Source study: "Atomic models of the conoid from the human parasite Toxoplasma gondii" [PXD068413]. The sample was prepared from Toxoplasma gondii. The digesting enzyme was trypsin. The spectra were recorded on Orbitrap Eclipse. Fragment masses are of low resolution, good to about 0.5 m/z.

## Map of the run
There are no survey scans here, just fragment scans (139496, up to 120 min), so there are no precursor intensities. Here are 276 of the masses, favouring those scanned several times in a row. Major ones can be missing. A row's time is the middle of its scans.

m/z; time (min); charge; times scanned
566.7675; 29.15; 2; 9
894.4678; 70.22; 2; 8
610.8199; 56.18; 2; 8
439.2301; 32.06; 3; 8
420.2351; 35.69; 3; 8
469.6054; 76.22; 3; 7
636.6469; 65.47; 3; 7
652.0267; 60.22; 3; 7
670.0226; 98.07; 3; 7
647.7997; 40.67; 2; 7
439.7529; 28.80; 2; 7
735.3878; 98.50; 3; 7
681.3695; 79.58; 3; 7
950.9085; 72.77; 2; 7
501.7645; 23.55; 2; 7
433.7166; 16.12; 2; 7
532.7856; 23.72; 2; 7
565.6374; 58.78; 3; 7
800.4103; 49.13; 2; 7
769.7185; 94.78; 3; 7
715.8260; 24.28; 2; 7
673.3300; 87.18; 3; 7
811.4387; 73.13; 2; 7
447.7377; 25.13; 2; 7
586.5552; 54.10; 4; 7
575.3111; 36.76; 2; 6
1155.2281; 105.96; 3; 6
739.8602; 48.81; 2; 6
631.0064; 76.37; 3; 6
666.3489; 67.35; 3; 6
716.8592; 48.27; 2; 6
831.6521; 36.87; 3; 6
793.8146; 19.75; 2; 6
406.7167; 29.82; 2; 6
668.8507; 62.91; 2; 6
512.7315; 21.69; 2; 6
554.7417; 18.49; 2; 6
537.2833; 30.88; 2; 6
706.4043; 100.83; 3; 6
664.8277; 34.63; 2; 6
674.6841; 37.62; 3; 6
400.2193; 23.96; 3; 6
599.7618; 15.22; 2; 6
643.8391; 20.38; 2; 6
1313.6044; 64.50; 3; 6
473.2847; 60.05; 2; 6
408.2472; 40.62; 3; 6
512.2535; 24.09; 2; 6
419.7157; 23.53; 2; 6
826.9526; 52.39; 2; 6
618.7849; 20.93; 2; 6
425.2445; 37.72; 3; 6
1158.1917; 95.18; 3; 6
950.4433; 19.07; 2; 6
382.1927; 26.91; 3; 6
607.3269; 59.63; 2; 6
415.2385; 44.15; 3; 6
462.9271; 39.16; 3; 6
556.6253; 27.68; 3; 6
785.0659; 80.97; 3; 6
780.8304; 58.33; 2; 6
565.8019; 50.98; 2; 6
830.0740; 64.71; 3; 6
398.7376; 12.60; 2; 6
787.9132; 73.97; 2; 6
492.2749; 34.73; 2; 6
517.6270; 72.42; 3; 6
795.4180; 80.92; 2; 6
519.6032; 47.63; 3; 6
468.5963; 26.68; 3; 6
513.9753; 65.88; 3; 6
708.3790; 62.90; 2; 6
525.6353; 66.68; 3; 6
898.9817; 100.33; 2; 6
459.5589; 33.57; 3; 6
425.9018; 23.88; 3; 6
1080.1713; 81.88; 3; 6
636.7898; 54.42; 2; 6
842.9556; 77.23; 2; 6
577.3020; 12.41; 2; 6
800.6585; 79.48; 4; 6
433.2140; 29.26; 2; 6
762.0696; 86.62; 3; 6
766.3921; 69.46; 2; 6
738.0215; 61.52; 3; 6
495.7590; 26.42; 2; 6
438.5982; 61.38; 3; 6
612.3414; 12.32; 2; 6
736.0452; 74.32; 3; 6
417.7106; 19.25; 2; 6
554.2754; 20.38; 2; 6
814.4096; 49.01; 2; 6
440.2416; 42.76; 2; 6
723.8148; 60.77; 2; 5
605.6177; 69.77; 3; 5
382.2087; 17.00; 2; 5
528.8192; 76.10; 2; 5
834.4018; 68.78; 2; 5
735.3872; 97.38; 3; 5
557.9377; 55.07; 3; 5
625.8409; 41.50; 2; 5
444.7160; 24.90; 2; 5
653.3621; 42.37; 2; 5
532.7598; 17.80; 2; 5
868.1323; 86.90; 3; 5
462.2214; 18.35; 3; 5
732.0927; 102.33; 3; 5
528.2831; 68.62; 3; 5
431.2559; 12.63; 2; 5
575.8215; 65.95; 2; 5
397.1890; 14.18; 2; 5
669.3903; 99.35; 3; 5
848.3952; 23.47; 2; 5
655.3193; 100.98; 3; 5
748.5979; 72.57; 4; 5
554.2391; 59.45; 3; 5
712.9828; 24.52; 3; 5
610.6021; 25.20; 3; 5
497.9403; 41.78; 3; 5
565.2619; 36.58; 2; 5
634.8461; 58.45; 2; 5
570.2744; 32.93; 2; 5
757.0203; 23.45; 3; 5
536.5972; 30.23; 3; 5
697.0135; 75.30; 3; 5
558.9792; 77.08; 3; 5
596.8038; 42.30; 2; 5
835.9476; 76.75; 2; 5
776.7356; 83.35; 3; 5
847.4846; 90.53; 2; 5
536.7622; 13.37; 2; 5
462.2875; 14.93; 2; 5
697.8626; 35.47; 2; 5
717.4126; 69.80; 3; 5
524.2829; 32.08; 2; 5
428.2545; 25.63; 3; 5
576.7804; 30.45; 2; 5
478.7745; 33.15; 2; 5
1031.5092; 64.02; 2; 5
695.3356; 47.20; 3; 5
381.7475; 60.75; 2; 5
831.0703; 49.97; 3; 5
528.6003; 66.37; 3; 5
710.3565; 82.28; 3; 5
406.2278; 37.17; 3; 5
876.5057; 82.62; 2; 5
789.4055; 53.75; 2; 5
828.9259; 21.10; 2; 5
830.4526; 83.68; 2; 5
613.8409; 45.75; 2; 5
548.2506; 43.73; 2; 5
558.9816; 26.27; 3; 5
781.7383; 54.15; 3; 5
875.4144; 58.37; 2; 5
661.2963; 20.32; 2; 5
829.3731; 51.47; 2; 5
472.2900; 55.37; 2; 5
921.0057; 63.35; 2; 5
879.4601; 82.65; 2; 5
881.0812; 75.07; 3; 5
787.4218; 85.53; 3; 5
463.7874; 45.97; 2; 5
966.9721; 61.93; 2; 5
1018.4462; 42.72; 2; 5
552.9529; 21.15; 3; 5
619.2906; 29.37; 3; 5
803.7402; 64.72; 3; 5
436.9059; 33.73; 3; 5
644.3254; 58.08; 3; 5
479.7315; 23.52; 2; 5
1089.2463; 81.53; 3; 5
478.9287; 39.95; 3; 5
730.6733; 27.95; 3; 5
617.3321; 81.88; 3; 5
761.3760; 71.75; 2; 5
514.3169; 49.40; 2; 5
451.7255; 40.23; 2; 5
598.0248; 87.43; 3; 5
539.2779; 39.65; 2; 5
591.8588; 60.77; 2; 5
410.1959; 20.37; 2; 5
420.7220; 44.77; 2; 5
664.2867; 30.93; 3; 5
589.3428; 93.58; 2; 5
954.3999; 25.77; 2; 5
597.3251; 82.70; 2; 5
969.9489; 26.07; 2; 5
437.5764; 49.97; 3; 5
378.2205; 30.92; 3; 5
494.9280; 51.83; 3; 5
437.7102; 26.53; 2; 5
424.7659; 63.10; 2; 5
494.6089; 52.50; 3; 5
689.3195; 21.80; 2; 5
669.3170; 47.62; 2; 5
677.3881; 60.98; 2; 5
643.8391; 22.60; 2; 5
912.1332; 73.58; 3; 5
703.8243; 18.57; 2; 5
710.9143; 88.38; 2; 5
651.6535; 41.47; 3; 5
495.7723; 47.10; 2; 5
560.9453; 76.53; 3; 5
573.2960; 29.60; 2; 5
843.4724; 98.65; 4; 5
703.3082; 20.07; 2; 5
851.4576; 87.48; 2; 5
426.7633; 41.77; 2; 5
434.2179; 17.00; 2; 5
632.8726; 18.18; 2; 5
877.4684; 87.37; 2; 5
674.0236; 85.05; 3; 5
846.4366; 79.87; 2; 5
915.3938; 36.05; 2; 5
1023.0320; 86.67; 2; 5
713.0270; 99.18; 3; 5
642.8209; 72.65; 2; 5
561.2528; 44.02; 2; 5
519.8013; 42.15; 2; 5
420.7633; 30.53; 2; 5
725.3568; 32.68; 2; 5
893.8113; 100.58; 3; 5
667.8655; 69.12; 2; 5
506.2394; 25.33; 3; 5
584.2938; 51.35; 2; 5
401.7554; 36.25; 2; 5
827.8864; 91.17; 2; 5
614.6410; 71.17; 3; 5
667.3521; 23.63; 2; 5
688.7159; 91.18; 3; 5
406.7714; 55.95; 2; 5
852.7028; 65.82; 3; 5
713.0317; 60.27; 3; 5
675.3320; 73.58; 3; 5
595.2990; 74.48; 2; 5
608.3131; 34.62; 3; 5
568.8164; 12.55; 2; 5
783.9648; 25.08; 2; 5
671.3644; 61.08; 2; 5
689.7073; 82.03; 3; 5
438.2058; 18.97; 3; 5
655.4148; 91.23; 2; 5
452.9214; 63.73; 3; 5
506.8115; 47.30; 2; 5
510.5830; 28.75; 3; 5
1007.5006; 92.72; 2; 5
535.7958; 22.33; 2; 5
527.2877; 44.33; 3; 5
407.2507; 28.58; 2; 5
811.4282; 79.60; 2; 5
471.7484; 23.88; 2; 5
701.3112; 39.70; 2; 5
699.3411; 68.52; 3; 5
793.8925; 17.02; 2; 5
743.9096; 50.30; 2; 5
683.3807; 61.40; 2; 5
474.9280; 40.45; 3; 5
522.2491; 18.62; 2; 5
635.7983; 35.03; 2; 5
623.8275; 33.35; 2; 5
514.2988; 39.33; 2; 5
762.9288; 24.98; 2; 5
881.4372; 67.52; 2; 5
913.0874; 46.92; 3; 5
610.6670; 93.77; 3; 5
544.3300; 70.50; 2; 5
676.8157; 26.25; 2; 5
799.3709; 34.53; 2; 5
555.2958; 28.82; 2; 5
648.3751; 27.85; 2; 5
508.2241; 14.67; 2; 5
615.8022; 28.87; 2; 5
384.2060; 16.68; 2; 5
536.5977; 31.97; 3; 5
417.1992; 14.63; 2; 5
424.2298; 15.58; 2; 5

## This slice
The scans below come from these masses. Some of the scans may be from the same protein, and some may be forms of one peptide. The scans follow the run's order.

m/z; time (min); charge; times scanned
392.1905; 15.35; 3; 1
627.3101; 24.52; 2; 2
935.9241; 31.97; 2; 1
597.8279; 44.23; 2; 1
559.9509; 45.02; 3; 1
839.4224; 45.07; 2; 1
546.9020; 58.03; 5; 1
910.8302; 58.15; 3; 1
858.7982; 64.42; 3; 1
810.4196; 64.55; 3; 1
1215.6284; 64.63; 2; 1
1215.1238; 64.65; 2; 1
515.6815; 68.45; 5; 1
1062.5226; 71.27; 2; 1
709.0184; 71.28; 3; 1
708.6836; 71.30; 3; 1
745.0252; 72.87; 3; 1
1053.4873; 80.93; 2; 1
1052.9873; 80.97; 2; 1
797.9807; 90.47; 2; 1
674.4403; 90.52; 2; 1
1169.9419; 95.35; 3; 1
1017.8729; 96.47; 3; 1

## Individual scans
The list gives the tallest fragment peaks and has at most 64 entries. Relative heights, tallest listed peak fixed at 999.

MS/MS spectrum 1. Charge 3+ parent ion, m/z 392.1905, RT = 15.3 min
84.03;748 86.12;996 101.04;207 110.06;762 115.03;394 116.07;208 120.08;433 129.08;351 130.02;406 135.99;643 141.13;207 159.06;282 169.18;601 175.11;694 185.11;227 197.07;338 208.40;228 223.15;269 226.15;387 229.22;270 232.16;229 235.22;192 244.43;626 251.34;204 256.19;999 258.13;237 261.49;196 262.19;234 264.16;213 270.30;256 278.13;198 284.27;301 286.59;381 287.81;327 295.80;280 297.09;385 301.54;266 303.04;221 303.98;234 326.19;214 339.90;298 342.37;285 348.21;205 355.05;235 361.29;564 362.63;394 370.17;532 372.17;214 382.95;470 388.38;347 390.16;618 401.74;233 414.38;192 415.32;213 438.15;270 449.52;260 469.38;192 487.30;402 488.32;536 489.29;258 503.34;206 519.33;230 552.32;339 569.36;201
Possible peptides:
1. SGRDAGGPSGASR [0.65]
Annotated peaks: y1 = 175.11 | y4 = 390.16 | b5 = 487.30 | y2 = 262.19

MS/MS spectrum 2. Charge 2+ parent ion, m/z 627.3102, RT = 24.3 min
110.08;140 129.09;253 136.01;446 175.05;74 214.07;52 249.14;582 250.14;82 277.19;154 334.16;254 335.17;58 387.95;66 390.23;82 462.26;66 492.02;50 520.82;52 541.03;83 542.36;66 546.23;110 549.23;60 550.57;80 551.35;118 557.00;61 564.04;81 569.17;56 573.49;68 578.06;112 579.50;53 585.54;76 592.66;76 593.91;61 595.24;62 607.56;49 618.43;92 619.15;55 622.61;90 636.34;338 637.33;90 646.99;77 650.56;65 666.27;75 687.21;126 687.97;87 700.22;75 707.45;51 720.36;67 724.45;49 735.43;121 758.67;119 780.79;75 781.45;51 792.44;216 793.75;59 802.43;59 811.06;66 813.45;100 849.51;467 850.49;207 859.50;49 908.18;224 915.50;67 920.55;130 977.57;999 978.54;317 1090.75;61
Possible peptides:
1. YLGAGGVSSETGR [0.99]
Annotated peaks: y11 = 977.57 | a2 = 249.14 | y9 = 849.51 | y6 = 636.34 | y11 13C = 978.54 | b3 = 334.16 | y8 or b9 = 792.44 | y9 13C = 850.49 | b2 = 277.19 | y10 = 920.55 | y7 = 735.43 | y6 13C = 637.33 | y1 = 175.05 | y12 = 1090.75 | y5 = 549.23

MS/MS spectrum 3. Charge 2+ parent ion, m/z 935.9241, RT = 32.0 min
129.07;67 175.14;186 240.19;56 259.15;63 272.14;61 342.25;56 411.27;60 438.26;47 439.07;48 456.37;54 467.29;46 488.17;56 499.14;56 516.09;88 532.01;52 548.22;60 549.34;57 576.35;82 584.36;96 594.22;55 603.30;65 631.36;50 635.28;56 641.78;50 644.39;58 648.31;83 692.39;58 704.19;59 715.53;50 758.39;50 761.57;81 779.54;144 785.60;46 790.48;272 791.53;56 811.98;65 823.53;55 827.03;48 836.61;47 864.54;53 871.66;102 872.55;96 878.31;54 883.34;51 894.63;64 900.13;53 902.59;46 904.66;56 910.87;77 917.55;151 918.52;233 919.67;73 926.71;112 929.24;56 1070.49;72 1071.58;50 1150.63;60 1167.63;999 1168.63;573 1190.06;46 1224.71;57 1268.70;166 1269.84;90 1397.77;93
Possible peptides:
1. LGSSEETPGSFSGSAASGSR [0.99]
Annotated peaks: y13 = 1167.63 | y13 13C = 1168.63 | y1 = 175.14 | y14 = 1268.70 | a10 = 917.55 | y9 = 779.54 | y10 = 926.71 | y13^2+ = 584.36 | y15 = 1397.77 | y14 13C = 1269.84 | y9-H2O = 761.57 | y12 = 1070.49 | b6 = 603.30 | y13-NH3 = 1150.63 | y6 = 548.22 | y8 = 692.39 | b3-H2O = 240.19 | b5-H2O = 456.37 | y12 13C = 1071.58

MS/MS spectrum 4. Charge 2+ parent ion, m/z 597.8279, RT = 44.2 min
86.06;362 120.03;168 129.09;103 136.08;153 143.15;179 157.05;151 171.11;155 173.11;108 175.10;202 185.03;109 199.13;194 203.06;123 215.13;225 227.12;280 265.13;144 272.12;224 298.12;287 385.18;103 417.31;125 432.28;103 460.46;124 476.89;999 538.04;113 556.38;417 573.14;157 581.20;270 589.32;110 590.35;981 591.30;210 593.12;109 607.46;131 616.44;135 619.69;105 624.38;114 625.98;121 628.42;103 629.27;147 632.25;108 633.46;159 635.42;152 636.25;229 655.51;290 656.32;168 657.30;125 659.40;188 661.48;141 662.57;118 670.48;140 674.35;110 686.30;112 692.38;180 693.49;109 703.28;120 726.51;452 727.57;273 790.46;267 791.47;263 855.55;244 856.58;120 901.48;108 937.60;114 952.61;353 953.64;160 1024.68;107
Possible peptides:
1. LEPEAVGNLPR [0.99]
Annotated peaks: y9^2+ = 476.89 | y7 = 726.51 | y5 = 556.38 | y9 = 952.61 | y6 = 655.51 | y7 13C = 727.57 | y8 = 855.55 | a2 = 215.13 | y2 = 272.12 | y1 = 175.10 | y9 13C = 953.64 | y8 13C = 856.58 | y3 = 385.18

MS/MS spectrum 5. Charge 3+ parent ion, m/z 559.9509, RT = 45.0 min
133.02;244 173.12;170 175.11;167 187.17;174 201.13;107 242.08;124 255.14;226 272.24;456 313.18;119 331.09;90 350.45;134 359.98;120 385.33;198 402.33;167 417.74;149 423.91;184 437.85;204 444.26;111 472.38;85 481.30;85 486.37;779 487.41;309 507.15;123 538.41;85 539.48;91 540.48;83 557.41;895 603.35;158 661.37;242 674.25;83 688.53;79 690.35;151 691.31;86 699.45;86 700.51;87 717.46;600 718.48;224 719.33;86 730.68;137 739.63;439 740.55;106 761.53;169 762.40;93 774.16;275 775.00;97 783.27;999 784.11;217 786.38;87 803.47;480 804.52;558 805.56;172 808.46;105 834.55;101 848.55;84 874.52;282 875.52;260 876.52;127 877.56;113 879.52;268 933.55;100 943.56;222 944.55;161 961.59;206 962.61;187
Possible peptides:
1. LSSRPFDASC[Carbamidomethyl]ATLPR [0.99]
Annotated peaks: y14^2+ = 783.27 | y5 = 557.41 | y4 = 486.37 | y6 = 717.46 | y7 = 804.52 | b7 = 803.47 | y2 = 272.24 | y13^2+ = 739.63 | y4 13C = 487.41 | b8 = 874.52 | y6 13C = 718.48 | b9-H2O = 943.56 | b9 = 961.59 | b8^2+ = 437.85 | y3 = 385.33 | y7 13C = 805.56 | a2 = 173.12 | b7^2+ = 402.33 | y1 = 175.11 | b9-H2O 13C = 944.55 | b4 = 444.26 | b2 = 201.13 | y6-H2O = 699.45 | b9^2+ = 481.30 | b6 = 688.53

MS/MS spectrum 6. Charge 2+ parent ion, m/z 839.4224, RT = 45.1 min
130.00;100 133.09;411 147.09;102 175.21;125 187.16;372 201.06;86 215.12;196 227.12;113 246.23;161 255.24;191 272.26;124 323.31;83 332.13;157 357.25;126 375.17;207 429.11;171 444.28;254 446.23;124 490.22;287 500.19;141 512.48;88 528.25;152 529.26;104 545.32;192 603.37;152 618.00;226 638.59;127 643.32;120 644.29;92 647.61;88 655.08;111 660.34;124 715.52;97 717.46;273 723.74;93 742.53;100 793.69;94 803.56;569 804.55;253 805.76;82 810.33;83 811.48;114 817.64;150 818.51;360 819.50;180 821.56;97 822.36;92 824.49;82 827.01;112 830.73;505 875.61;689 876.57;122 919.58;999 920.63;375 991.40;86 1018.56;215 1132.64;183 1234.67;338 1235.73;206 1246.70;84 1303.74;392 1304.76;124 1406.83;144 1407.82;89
The same neutral mass as scan 5, in a different charge state and at about the same time. The peaks in common include scan 5's b2, b4, b7, y1, y2 and y6.
Possible peptides:
1. LSSRPFDASC[Carbamidomethyl]ATLPR [0.99]
Annotated peaks: y8 = 875.61 | b7 = 803.56 | parent-H2O^2+ = 830.73 | y11 = 1234.67 | y6 = 717.46 | b4 = 444.28 | y11^2+ = 618.00 | y11 13C = 1235.73 | y2-NH3 = 255.24 | b13 = 1406.83 | y1 = 175.21 | y2 = 272.26 | a6 = 660.34 | y8 13C = 876.57 | b13 13C = 1407.82 | b12^2+ = 647.61 | b2 = 201.06

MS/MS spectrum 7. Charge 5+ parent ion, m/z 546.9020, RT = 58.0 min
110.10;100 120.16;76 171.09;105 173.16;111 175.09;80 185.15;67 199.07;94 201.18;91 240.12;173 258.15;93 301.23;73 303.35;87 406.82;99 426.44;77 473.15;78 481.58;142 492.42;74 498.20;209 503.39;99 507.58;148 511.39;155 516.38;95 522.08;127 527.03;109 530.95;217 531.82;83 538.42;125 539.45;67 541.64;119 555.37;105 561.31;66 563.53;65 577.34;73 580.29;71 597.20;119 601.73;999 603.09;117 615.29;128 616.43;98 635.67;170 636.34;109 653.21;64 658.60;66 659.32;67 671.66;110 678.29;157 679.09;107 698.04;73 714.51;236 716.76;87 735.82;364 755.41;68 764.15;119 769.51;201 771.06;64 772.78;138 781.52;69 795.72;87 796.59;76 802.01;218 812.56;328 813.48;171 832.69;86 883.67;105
Possible peptides:
1. LSGAPTGDGAGALHALHALHAPVLAEKR [0.99]
Annotated peaks: y22^3+ = 735.82 | y7 = 812.56 | b3-H2O = 240.12 | y7 13C = 813.48 | y18^3+ = 635.67 | y20^3+ = 678.29 | y11^2+ or b14^2+ = 603.09 | a2 = 173.16 | y8 = 883.67 | imm H = 110.10 | y4 = 503.39 | y7^2+ = 406.82 | b3 = 258.15 | b2 = 201.18 | y2 = 303.35 | y1 = 175.09 | a4 = 301.23 | y19^3+ = 659.32

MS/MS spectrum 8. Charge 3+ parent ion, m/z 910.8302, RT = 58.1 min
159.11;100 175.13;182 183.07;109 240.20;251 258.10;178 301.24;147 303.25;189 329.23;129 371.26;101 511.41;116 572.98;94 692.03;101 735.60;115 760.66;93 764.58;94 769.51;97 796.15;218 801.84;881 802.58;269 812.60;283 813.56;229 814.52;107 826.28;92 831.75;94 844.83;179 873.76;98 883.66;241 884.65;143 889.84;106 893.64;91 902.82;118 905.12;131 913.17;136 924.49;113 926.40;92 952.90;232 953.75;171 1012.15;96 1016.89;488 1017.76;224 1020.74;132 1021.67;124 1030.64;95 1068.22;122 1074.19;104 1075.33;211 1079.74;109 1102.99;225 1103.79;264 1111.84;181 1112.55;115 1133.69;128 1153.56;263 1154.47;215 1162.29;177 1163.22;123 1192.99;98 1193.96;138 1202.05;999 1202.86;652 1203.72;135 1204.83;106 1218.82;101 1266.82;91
Same neutral mass as scan 7, at another charge and at about the same time. The peaks in common include scan 7's b3, y1, y2, y7, y8 and y22^3+.
Possible peptides:
1. LSGAPTGDGAGALHALHALHAPVLAEKR [0.99]
Annotated peaks: y24^2+ = 1202.05 | y24^3+ = 801.84 | y20^2+ = 1016.89 | y7 = 812.60 | y23^2+ = 1153.56 | b3-H2O = 240.20 | y8 = 883.66 | y18^2+ = 952.90 | y22^2+ = 1102.99 | y2 = 303.25 | y1 = 175.13 | b3 = 258.10 | a4 = 301.24 | y8 13C = 884.65 | y9 = 1020.74 | parent-H2O^3+ = 905.12 | b4 = 329.23 | y10 = 1133.69 | y22^3+ = 735.60 | b20^2+ or y17^2+ = 924.49 | b2-H2O = 183.07 | y21^2+ = 1074.19

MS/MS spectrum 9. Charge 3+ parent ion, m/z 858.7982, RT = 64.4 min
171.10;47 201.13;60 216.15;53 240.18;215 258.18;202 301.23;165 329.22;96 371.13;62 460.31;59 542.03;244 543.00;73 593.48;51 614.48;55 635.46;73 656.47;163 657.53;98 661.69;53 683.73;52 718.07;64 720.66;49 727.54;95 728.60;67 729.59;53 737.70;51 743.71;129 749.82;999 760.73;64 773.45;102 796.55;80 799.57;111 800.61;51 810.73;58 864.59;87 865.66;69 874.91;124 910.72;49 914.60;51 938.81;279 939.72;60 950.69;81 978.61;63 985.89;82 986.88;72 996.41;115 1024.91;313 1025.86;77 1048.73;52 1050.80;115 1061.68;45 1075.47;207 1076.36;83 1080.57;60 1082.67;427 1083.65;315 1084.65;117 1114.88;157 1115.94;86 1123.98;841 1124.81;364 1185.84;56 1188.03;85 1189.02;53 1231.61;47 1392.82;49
Relative to scan 8, this peptide measures about 156.10 Da lighter. The peaks in common include scan 8's b3 and b4. Moved by the same mass, divided by the ion's charge: that scan's y7 to 656.47 (y6 here), y8 to 727.54 (y7 here), y9 to 864.59 (y8 here), y18^2+ to 874.91 (y17^2+ here), y20^2+ to 938.81 (y19^2+ here).
Possible peptides:
1. LSGAPTGDGAGALHALHALHAPVLAEK [0.99]
Annotated peaks: y23^3+ = 749.82 | y23^2+ = 1123.98 | y21^2+ = 1024.91 | y19^2+ = 938.81 | b3-H2O = 240.18 | y22^2+ = 1075.47 | b3 = 258.18 | a4 = 301.23 | y6 = 656.47 | b24^2+ or y23-H2O^2+ = 1114.88 | b24^3+ or y23-H2O^3+ = 743.71 | y17^2+ = 874.91 | y20^2+ = 996.41 | b18^2+ = 799.57 | y24^3+ = 773.45 | b4 = 329.22 | y7 = 727.54 | y8 = 864.59 | y25^2+ = 1188.03 | b2 = 201.13 | y4 = 460.31 | y15^2+ = 810.73 | y11 = 1185.84 | y10 = 1048.73 | y11^2+ = 593.48

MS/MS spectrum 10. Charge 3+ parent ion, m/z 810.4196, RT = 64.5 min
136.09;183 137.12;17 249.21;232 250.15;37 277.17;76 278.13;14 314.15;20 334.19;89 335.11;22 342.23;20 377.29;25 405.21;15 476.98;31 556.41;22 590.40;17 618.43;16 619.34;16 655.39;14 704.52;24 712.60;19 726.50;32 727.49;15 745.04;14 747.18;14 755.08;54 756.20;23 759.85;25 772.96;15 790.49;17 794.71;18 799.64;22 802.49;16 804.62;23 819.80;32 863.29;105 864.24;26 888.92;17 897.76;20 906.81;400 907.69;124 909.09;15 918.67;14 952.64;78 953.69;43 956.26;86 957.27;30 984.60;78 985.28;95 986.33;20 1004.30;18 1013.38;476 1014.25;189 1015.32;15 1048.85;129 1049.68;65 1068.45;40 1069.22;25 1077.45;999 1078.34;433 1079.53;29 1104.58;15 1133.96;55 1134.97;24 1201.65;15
Relative to scan 4, this peptide measures about 1234.60 Da heavier. Shared peaks include that scan's y5, y7, y9 and y9^2+.
Possible peptides:
1. YLGAGGVSSETGRLEPEAVGNLPR [0.99]
Annotated peaks: y22^2+ = 1077.45 | y20^2+ = 1013.38 | y17^2+ = 906.81 | a2 = 249.21 | imm Y = 136.09 | y21^2+ = 1048.85 | y16^2+ = 863.29 | b3 = 334.19 | y18^2+ = 956.26 | y19^2+ = 984.60 | y9 = 952.64 | b2 = 277.17 | y23^2+ = 1133.96 | y14^2+ = 755.08 | y9 13C = 953.69 | y15^2+ = 819.80 | y7 = 726.50 | y9^2+ = 476.98 | a4 = 377.29 | y13^2+ = 704.52 | parent-H2O^3+ = 804.62 | y5 = 556.41 | y7 13C = 727.49

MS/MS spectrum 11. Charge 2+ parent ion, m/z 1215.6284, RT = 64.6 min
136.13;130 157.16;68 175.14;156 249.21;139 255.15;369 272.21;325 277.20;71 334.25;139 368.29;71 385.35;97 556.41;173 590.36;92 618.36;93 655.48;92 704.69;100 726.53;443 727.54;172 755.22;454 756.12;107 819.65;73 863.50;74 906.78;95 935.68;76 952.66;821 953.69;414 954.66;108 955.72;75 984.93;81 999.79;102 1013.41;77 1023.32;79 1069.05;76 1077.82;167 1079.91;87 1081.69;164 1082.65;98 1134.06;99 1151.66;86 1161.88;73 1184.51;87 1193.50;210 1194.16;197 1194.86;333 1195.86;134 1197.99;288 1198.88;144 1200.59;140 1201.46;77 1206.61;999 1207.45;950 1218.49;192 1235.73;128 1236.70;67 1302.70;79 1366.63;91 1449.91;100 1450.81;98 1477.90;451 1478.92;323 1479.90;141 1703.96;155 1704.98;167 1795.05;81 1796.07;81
Possible peptides:
1. YLGAGGVSSETGRLEPEAVGNLPR selected as M+1 [0.99]
Annotated peaks: parent-H2O^2+ = 1206.61 | y9 = 952.66 | y14^2+ = 755.22 | b15 = 1477.90 | y7 = 726.53 | y9 13C = 953.69 | y2-NH3 = 255.15 | y11 = 1194.86 | y2 = 272.21 | b15 13C = 1478.92 | y5 = 556.41 | y7 13C = 727.54 | b17 13C = 1704.98 | y10 = 1081.69 | y1 = 175.14 | b17 = 1703.96 | a2 = 249.21 | b3 = 334.25 | y11 13C = 1195.86 | b13 = 1235.73 | y13^2+ = 704.69 | a15 = 1449.91 | y23^2+ = 1134.06 | y10 13C = 1082.65 | y3 = 385.35 | y17^2+ = 906.78 | b7 = 618.36 | a7 = 590.36 | y6 = 655.48 | y19^2+ = 984.93 | y17-NH3 = 1795.05 | y17-NH3 13C = 1796.07 | b21^2+ = 1023.32 | y20^2+ = 1013.41 | y9-NH3 = 935.68 | y15^2+ = 819.65 | b2 = 277.20 | y3-NH3 = 368.29 | y1-H2O = 157.16 | b13 13C = 1236.70

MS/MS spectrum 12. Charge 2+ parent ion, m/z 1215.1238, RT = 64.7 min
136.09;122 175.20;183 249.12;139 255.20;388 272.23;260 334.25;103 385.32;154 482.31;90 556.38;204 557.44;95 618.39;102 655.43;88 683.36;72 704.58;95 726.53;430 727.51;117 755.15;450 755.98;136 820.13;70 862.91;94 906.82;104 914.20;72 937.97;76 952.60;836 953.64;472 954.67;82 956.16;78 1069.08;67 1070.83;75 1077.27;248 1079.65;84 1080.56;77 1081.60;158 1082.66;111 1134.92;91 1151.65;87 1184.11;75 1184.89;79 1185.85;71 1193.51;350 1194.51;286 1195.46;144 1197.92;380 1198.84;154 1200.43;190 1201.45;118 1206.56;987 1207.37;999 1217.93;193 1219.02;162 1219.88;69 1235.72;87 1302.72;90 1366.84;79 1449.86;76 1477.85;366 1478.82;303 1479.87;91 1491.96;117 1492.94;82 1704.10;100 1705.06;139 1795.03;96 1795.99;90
Same neutral mass as scan 10, at another charge and at about the same time. Shared peaks include scan 10's y7, y9, y13^2+, y14^2+, y16^2+, y17^2+, y18^2+ and y22^2+.
Possible peptides:
1. YLGAGGVSSETGRLEPEAVGNLPR [0.99]
Annotated peaks: parent-H2O^2+ = 1206.56 | y9 = 952.60 | y9 13C = 953.64 | y14^2+ = 755.15 | y7 = 726.53 | y2-NH3 = 255.20 | b15 = 1477.85 | b15 13C = 1478.82 | y2 = 272.23 | y22^2+ = 1077.27 | y5 = 556.38 | y1 = 175.20 | y10 = 1081.60 | y3 = 385.32 | a2 = 249.12 | y7 13C = 727.51 | y10 13C = 1082.66 | y17^2+ = 906.82 | b3 = 334.25 | b7 = 618.39 | y17-NH3 = 1795.03 | y5 13C = 557.44 | y13^2+ = 704.58 | y16^2+ = 862.91 | y4-NH3 = 482.31 | y17-NH3 13C = 1795.99 | y6 = 655.43 | b13 = 1235.72 | b12 = 1079.65 | y18^2+ = 956.16 | a15 = 1449.86

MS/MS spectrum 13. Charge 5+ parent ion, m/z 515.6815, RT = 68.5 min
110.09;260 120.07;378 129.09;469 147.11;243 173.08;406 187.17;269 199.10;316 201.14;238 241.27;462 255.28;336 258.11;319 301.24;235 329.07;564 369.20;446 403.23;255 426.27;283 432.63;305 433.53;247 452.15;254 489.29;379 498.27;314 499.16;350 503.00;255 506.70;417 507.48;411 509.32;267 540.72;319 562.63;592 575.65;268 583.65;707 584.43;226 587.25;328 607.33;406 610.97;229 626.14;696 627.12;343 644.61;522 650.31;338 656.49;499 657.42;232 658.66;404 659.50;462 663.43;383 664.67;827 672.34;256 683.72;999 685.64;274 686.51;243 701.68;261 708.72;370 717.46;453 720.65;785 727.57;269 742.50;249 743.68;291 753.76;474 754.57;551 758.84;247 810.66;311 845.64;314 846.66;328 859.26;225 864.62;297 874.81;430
Same neutral mass as scan 9, at another charge, but 4 min later. The peaks in common include scan 9's b2, b3, y6, y7, y8, y15^2+ and y17^2+.
Possible peptides:
1. LSGAPTGDGAGALHALHALHAPVLAEK [0.99]
Annotated peaks: y20^3+ = 664.67 | y17^3+ = 583.65 | y6 = 656.49 | y1-H2O = 129.09 | y17^2+ = 874.81 | a2 = 173.08 | y18^3+ = 607.33 | b3 = 258.11 | y15^2+ = 810.66 | y8 = 864.62 | b24^3+ or y23-H2O^3+ = 743.68 | b5 = 426.27 | y13^2+ = 685.64 | y7 = 727.57 | b6-H2O = 509.32 | imm H = 110.09 | y14^3+ = 503.00 | y1 = 147.11 | b2 = 201.14 | a4 = 301.24 | y6 13C = 657.42

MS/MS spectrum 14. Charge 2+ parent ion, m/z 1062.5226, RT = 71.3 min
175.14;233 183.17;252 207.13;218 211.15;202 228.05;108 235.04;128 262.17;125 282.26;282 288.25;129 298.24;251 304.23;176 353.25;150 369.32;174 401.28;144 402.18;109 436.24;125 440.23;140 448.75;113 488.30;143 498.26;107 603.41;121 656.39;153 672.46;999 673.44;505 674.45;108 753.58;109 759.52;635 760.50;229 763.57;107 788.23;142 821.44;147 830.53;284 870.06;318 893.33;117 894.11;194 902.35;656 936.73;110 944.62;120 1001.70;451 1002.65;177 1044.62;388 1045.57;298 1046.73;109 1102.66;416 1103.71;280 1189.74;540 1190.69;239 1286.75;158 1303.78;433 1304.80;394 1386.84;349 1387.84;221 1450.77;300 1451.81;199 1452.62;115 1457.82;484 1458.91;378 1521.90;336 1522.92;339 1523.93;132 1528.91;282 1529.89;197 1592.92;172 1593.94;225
Possible peptides:
1. SFSPLAAM[Oxidation]NSTGNASPSSLLR [0.99]
Annotated peaks: y6 = 672.46 | y18^2+ = 902.35 | y7 = 759.52 | y12 = 1189.74 | y6 13C = 673.44 | y10 = 1001.70 | y13 = 1303.78 | y11 = 1102.66 | y13 13C = 1304.80 | y15 13C = 1522.92 | y15 = 1521.90 | y14 = 1450.77 | y8 = 830.53 | y11 13C = 1103.71 | y12 13C = 1190.69 | y1 = 175.14 | y7 13C = 760.50 | a2 = 207.13 | y14 13C = 1451.81 | y10 13C = 1002.65 | b3-H2O = 304.23 | y16 = 1592.92 | y13-NH3 = 1286.75 | b7-H2O = 656.39 | b8 = 821.44 | b4-H2O or y3 = 401.28 | y4 = 488.30 | y2 = 288.25 | b2 = 235.04 | b6 = 603.41 | y9 = 944.62 | y19-H2O^2+ = 936.73 | b7 = 674.45

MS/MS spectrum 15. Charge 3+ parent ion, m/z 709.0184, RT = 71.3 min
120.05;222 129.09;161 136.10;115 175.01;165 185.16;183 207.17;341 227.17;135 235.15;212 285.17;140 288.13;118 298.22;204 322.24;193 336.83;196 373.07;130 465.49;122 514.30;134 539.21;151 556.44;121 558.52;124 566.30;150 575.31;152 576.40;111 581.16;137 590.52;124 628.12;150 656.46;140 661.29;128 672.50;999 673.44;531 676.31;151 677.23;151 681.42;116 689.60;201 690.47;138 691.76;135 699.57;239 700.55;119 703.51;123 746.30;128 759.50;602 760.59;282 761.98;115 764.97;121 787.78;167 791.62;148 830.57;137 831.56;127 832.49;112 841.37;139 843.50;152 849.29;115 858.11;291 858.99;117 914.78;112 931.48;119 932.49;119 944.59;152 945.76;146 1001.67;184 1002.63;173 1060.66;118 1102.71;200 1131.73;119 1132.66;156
Possible peptides:
1. SFSPLAAM[Oxidation]NSTGNASPSSLLR selected as M+1 [0.98]
Annotated peaks: y6 = 672.50 | y7 = 759.50 | y6 13C = 673.44 | a2 = 207.17 | y7 13C = 760.59 | imm F = 120.05 | b2 = 235.15 | y11 = 1102.71 | y6^2+ = 336.83 | b3 = 322.24 | y10 = 1001.67 | y5 or a6 = 575.31 | y9 = 944.59 | y8 = 830.57 | b5-H2O = 514.30 | y2 or y5^2+ = 288.13

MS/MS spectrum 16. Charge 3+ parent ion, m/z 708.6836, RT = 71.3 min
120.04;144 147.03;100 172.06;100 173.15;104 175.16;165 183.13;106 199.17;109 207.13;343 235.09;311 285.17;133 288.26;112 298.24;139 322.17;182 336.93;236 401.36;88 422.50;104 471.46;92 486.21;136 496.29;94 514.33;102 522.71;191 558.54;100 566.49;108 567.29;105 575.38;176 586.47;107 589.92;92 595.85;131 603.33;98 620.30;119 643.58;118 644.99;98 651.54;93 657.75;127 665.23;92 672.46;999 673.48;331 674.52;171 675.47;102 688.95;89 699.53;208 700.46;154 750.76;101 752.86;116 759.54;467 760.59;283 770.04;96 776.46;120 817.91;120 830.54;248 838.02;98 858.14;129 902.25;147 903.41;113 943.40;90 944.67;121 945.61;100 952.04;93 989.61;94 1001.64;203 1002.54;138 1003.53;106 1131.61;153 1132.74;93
The same neutral mass as scan 14, at another charge and at about the same time. Recurring here: scan 14's y1, y2, y6, y7, y8, y9, y10 and y18^2+.
Possible peptides:
1. SFSPLAAM[Oxidation]NSTGNASPSSLLR [0.99]
Annotated peaks: y6 = 672.46 | y7 = 759.54 | a2 = 207.13 | y6 13C = 673.48 | b2 = 235.09 | y7 13C = 760.59 | y8 = 830.54 | y6^2+ = 336.93 | y10 = 1001.64 | b3 = 322.17 | y5 = 575.38 | y1 = 175.16 | y18^2+ = 902.25 | imm F = 120.04 | y10 13C = 1002.54 | y9 = 944.67 | y2 = 288.26 | b5-H2O = 514.33 | b6 = 603.33 | y3 = 401.36

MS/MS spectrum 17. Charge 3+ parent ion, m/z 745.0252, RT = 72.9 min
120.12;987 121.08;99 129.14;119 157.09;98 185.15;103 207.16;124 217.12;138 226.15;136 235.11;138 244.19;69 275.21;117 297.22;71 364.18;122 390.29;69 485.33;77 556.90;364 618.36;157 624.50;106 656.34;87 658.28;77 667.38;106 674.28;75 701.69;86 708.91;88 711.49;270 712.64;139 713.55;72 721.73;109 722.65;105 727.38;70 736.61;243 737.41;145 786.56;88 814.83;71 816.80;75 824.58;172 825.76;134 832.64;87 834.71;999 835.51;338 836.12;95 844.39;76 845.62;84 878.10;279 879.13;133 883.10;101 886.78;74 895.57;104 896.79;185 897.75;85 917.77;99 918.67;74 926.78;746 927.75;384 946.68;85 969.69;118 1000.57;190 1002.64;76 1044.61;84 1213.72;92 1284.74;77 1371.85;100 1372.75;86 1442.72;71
Possible peptides:
1. FSFPSPQASASC[Carbamidomethyl]AALSSFDKK [0.99]
Annotated peaks: y16^2+ = 834.71 | imm F = 120.12 | y18^2+ = 926.78 | y16^3+ = 556.90 | y17^2+ = 878.10 | y6 = 711.49 | y7 = 824.58 | y18^3+ = 618.36 | y6 13C = 712.64 | b2-H2O = 217.12 | b2 = 235.11 | a2 = 207.16 | b3-H2O = 364.18 | y1-H2O = 129.14 | y2 = 275.21 | y14^2+ = 721.73 | y5 = 624.50 | y19^3+ = 667.38 | y8 = 895.57 | y13 = 1371.85 | y11 = 1213.72 | y13 13C = 1372.75 | y12 = 1284.74 | b10-H2O = 1002.64 | b8-H2O = 844.39 | y14 = 1442.72 | y3 = 390.29

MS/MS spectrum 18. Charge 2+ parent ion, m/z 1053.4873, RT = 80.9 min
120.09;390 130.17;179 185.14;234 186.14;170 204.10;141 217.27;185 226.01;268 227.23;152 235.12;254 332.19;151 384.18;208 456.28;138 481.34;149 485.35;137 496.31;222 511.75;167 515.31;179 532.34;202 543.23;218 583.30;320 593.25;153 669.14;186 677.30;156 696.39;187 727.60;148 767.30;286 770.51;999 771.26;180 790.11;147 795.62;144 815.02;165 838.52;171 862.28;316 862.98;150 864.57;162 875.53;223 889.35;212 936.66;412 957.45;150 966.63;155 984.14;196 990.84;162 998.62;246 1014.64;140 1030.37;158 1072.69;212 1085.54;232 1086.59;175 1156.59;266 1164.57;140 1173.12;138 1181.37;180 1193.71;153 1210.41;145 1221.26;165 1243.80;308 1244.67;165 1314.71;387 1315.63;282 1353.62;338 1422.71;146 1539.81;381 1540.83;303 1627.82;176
Possible peptides:
1. FSFPSPQASASC[Carbamidomethyl]AALSSFDK selected as M+1 [0.99]
Annotated peaks: y15^2+ = 770.51 | y13 = 1314.71 | y15 = 1539.81 | y5 = 583.30 | y17^2+ or b8 = 862.28 | y12 = 1243.80 | y15 13C = 1540.83 | y13 13C = 1315.63 | y11 = 1156.59 | b2 = 235.12 | y9 = 998.62 | y10 = 1085.54 | y4 = 496.31 | y10^2+ = 543.23 | y6 = 696.39 | b2-H2O = 217.27 | y1-NH3 = 130.17 | y10 13C = 1086.59 | y8 = 838.52 | y12 13C = 1244.67

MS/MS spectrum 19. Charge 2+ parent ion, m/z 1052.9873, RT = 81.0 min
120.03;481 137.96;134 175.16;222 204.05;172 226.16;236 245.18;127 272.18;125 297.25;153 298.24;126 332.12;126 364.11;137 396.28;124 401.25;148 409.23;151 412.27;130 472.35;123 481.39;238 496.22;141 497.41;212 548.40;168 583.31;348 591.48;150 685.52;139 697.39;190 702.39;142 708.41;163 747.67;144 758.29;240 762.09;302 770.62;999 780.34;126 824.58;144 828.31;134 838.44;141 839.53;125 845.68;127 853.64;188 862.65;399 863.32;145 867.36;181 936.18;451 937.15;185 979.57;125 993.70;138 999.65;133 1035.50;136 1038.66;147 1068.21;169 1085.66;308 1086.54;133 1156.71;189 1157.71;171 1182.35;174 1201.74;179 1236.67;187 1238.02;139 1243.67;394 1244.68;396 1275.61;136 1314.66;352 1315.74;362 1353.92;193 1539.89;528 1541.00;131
Relative to scan 17, this peptide measures about 128.09 Da lighter. Shifted by that mass: that scan's y6 to 583.31 (y5 here), y11 to 1085.66 (y10 here), y12 to 1156.71 (y11 here), y13 to 1243.67 (y12 here), y14 to 1314.66 (y13 here).
Possible peptides:
1. FSFPSPQASASC[Carbamidomethyl]AALSSFDK [0.99]
Annotated peaks: y15^2+ = 770.62 | y15 = 1539.89 | y18^2+ = 936.18 | b8 or y17^2+ = 862.65 | y12 = 1243.67 | y13 13C = 1315.74 | y13 = 1314.66 | y5 = 583.31 | y10 = 1085.66 | y11 = 1156.71 | y11 13C = 1157.71 | b5-H2O = 548.40 | y3 = 409.23 | y8 = 838.44 | y10 13C = 1086.54 | y15 13C = 1541.00 | y2-NH3 = 245.18 | y19^2+ = 979.57

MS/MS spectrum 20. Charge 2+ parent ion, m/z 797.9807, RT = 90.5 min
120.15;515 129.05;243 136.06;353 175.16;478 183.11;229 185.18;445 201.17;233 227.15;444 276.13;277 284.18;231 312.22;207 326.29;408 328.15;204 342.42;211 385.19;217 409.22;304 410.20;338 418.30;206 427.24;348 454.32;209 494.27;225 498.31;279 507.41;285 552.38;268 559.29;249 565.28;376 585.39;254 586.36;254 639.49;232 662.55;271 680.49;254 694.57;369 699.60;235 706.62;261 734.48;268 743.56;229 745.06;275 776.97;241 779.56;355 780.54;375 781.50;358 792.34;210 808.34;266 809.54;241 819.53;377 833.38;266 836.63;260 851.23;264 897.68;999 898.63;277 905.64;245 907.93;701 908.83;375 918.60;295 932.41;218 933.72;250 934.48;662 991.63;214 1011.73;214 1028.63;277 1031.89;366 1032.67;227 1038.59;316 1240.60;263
Possible peptides:
1. LAVAETLPGVLLATAR [0.90]
Annotated peaks: y9 = 897.68 | y1 = 175.16 | b2 = 185.18 | y9 13C = 898.63 | y12 = 1240.60 | b6 = 585.39 | b7-H2O = 680.49 | b10-H2O = 933.72 | b3 = 284.18 | y7 = 743.56 | y4 = 418.30

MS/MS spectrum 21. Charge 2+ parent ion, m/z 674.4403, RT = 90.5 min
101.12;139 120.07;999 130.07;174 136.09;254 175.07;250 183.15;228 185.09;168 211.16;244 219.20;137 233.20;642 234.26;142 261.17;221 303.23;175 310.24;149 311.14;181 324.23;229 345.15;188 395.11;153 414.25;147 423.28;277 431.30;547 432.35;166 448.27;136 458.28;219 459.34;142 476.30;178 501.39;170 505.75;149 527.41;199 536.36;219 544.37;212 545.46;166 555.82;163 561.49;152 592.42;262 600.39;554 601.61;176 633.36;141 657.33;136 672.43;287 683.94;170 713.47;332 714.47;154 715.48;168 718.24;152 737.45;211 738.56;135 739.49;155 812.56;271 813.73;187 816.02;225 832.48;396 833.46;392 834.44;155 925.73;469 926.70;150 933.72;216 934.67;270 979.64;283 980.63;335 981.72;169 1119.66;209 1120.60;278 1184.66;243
Possible peptides:
1. VLPLLVLPSAAVR [0.90]
Annotated peaks: y6 = 600.39 | y9 = 925.73 | y7 = 713.47 | b4 = 423.28 | y8 = 812.56 | y1 = 175.07 | b5 = 536.36 | y3 = 345.15 | a2 = 185.09 | y7 13C = 714.47 | y9 13C = 926.70 | b3 = 310.24

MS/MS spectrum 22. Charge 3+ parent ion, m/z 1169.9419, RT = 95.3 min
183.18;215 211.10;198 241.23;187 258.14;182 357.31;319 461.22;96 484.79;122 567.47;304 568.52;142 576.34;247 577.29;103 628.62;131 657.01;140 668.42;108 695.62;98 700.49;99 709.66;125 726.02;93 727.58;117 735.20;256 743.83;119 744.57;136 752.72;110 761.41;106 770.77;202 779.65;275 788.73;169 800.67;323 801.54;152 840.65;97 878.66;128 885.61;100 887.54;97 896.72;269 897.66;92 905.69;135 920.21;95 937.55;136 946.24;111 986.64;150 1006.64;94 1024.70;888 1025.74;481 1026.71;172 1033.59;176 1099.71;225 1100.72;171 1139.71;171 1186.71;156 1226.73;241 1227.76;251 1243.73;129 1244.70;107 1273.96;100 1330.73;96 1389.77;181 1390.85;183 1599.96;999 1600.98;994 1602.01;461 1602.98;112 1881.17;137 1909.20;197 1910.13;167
Possible peptides:
1. TRPGLTTGTTLSSGSSAFSVPLYSDPSC[Carbamidomethyl]LPLPLK [0.99]
Annotated peaks: y14 = 1599.96 | y14 13C = 1600.98 | y9 = 1024.70 | y9 13C = 1025.74 | y14^2+ = 800.67 | y3 = 357.31 | y5 = 567.47 | b17-H2O^2+ = 779.65 | b19-H2O^2+ = 896.72 | y11 = 1226.73 | b11 = 1099.71 | b2-NH3 = 241.23 | b2 = 258.14 | y12 = 1389.77 | b11 13C = 1100.72 | y10 = 1139.71 | b17^2+ = 788.73 | b12 = 1186.71 | b10 = 986.64 | y5 13C = 568.52 | b19^2+ = 905.69 | b15^2+ = 709.66 | b7 = 727.58 | b20-H2O^2+ = 946.24 | b9 = 885.61 | y12^2+ = 695.62 | y7 = 840.65 | b14 = 1330.73 | y9-H2O = 1006.64

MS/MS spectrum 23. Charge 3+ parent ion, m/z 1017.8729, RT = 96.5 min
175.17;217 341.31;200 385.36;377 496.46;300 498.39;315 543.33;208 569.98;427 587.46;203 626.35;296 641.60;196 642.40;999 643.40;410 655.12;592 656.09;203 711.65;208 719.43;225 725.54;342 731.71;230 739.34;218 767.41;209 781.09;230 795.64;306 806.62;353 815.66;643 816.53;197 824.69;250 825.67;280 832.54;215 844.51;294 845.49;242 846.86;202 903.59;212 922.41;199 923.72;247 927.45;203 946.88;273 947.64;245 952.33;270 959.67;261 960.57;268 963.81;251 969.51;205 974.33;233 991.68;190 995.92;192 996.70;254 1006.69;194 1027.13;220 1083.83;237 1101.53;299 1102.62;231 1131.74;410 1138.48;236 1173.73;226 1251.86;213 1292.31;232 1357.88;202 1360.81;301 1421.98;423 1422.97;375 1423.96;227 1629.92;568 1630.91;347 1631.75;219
Possible peptides:
1. RPLPSLQQAM[Oxidation]LGLPATGGDLADLLASDASR selected as M+1 [0.90]
Annotated peaks: y17^2+ = 815.66 | b12^2+ = 655.12 | y17 = 1629.92 | b10^2+ = 569.98 | b13 = 1421.98 | y11 = 1131.74 | b13 13C = 1422.97 | y17-H2O^2+ = 806.62 | y17 13C = 1630.91 | b15^2+ = 795.64 | y14 = 1360.81 | b9^2+ = 496.46 | b11^2+ = 626.35 | b19^2+ = 960.57 | y15^2+ = 731.71 | y7 = 719.43 | y1 = 175.17 | y8 = 832.54 | b11 = 1251.86 | b13^2+ = 711.65 | b9 = 991.68

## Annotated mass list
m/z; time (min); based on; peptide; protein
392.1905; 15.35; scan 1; SGRDAGGPSGASR (uncertain); PIK3R4 kinase-related protein (Incomplete catalytic triad) (S8GCT6), if the peptide is right
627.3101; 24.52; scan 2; YLGAGGVSSETGR; Kelch repeat and K+ channel tetramerization domain containing protein (A0A7J6K2F7)
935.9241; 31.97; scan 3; LGSSEETPGSFSGSAASGSR; PIK3R4 kinase-related protein (Incomplete catalytic triad) (S8GCT6)
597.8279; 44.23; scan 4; LEPEAVGNLPR; Kelch repeat and K+ channel tetramerization domain containing protein (A0A7J6K2F7)
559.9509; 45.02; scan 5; LSSRPFDASC[Carbamidomethyl]ATLPR; Kelch repeat and K+ channel tetramerization domain containing protein (A0A7J6K2F7)
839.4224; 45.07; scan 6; LSSRPFDASC[Carbamidomethyl]ATLPR; Kelch repeat and K+ channel tetramerization domain containing protein (A0A7J6K2F7)
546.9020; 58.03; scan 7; LSGAPTGDGAGALHALHALHAPVLAEKR; Kelch repeat and K+ channel tetramerization domain containing protein (A0A7J6K2F7)
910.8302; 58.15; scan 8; LSGAPTGDGAGALHALHALHAPVLAEKR; Kelch repeat and K+ channel tetramerization domain containing protein (A0A7J6K2F7)
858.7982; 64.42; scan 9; LSGAPTGDGAGALHALHALHAPVLAEK; Kelch repeat and K+ channel tetramerization domain containing protein (A0A7J6K2F7)
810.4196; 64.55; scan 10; YLGAGGVSSETGRLEPEAVGNLPR; Kelch repeat and K+ channel tetramerization domain containing protein (A0A7J6K2F7)
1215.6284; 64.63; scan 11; YLGAGGVSSETGRLEPEAVGNLPR selected as M+1; Kelch repeat and K+ channel tetramerization domain containing protein (A0A7J6K2F7)
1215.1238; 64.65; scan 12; YLGAGGVSSETGRLEPEAVGNLPR; Kelch repeat and K+ channel tetramerization domain containing protein (A0A7J6K2F7)
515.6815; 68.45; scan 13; LSGAPTGDGAGALHALHALHAPVLAEK; Kelch repeat and K+ channel tetramerization domain containing protein (A0A7J6K2F7)
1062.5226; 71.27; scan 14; SFSPLAAM[Oxidation]NSTGNASPSSLLR; Kelch repeat and K+ channel tetramerization domain containing protein (A0A7J6K2F7)
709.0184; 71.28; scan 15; SFSPLAAM[Oxidation]NSTGNASPSSLLR selected as M+1; Kelch repeat and K+ channel tetramerization domain containing protein (A0A7J6K2F7)
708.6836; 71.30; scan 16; SFSPLAAM[Oxidation]NSTGNASPSSLLR; Kelch repeat and K+ channel tetramerization domain containing protein (A0A7J6K2F7)
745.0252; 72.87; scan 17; FSFPSPQASASC[Carbamidomethyl]AALSSFDKK; Kelch repeat and K+ channel tetramerization domain containing protein (A0A7J6K2F7)
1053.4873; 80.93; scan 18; FSFPSPQASASC[Carbamidomethyl]AALSSFDK selected as M+1; Kelch repeat and K+ channel tetramerization domain containing protein (A0A7J6K2F7)
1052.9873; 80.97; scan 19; FSFPSPQASASC[Carbamidomethyl]AALSSFDK; Kelch repeat and K+ channel tetramerization domain containing protein (A0A7J6K2F7)
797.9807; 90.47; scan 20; LAVAETLPGVLLATAR; PIK3R4 kinase-related protein (Incomplete catalytic triad) (S8GCT6)
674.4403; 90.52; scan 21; VLPLLVLPSAAVR; PIK3R4 kinase-related protein (Incomplete catalytic triad) (S8GCT6)
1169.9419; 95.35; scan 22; TRPGLTTGTTLSSGSSAFSVPLYSDPSC[Carbamidomethyl]LPLPLK; Kelch repeat and K+ channel tetramerization domain containing protein (A0A7J6K2F7)
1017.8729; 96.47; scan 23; RPLPSLQQAM[Oxidation]LGLPATGGDLADLLASDASR selected as M+1; PIK3R4 kinase-related protein (Incomplete catalytic triad) (S8GCT6)

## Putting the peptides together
- Scans 2, 4, 5, 6, 7, 8, 9, 10, 11, 12, 13, 14, 15, 16, 17, 18, 19 and 22: 10 peptides of Kelch repeat and K+ channel tetramerization domain containing protein (TGRH88_068680, A0A7J6K2F7). These scans cover residues 9-29, 52-75, 80-113, 116-136 and 224-266 of its 818 residues.
- Scans 3, 20, 21 and 23: 4 peptides of PIK3R4 kinase-related protein (Incomplete catalytic triad) (TGME49_310190, S8GCT6). These scans cover residues 1201-1216, 1442-1454, 1930-1959 and 2658-2677 of its 3028 residues. Scan 1 may belong here too.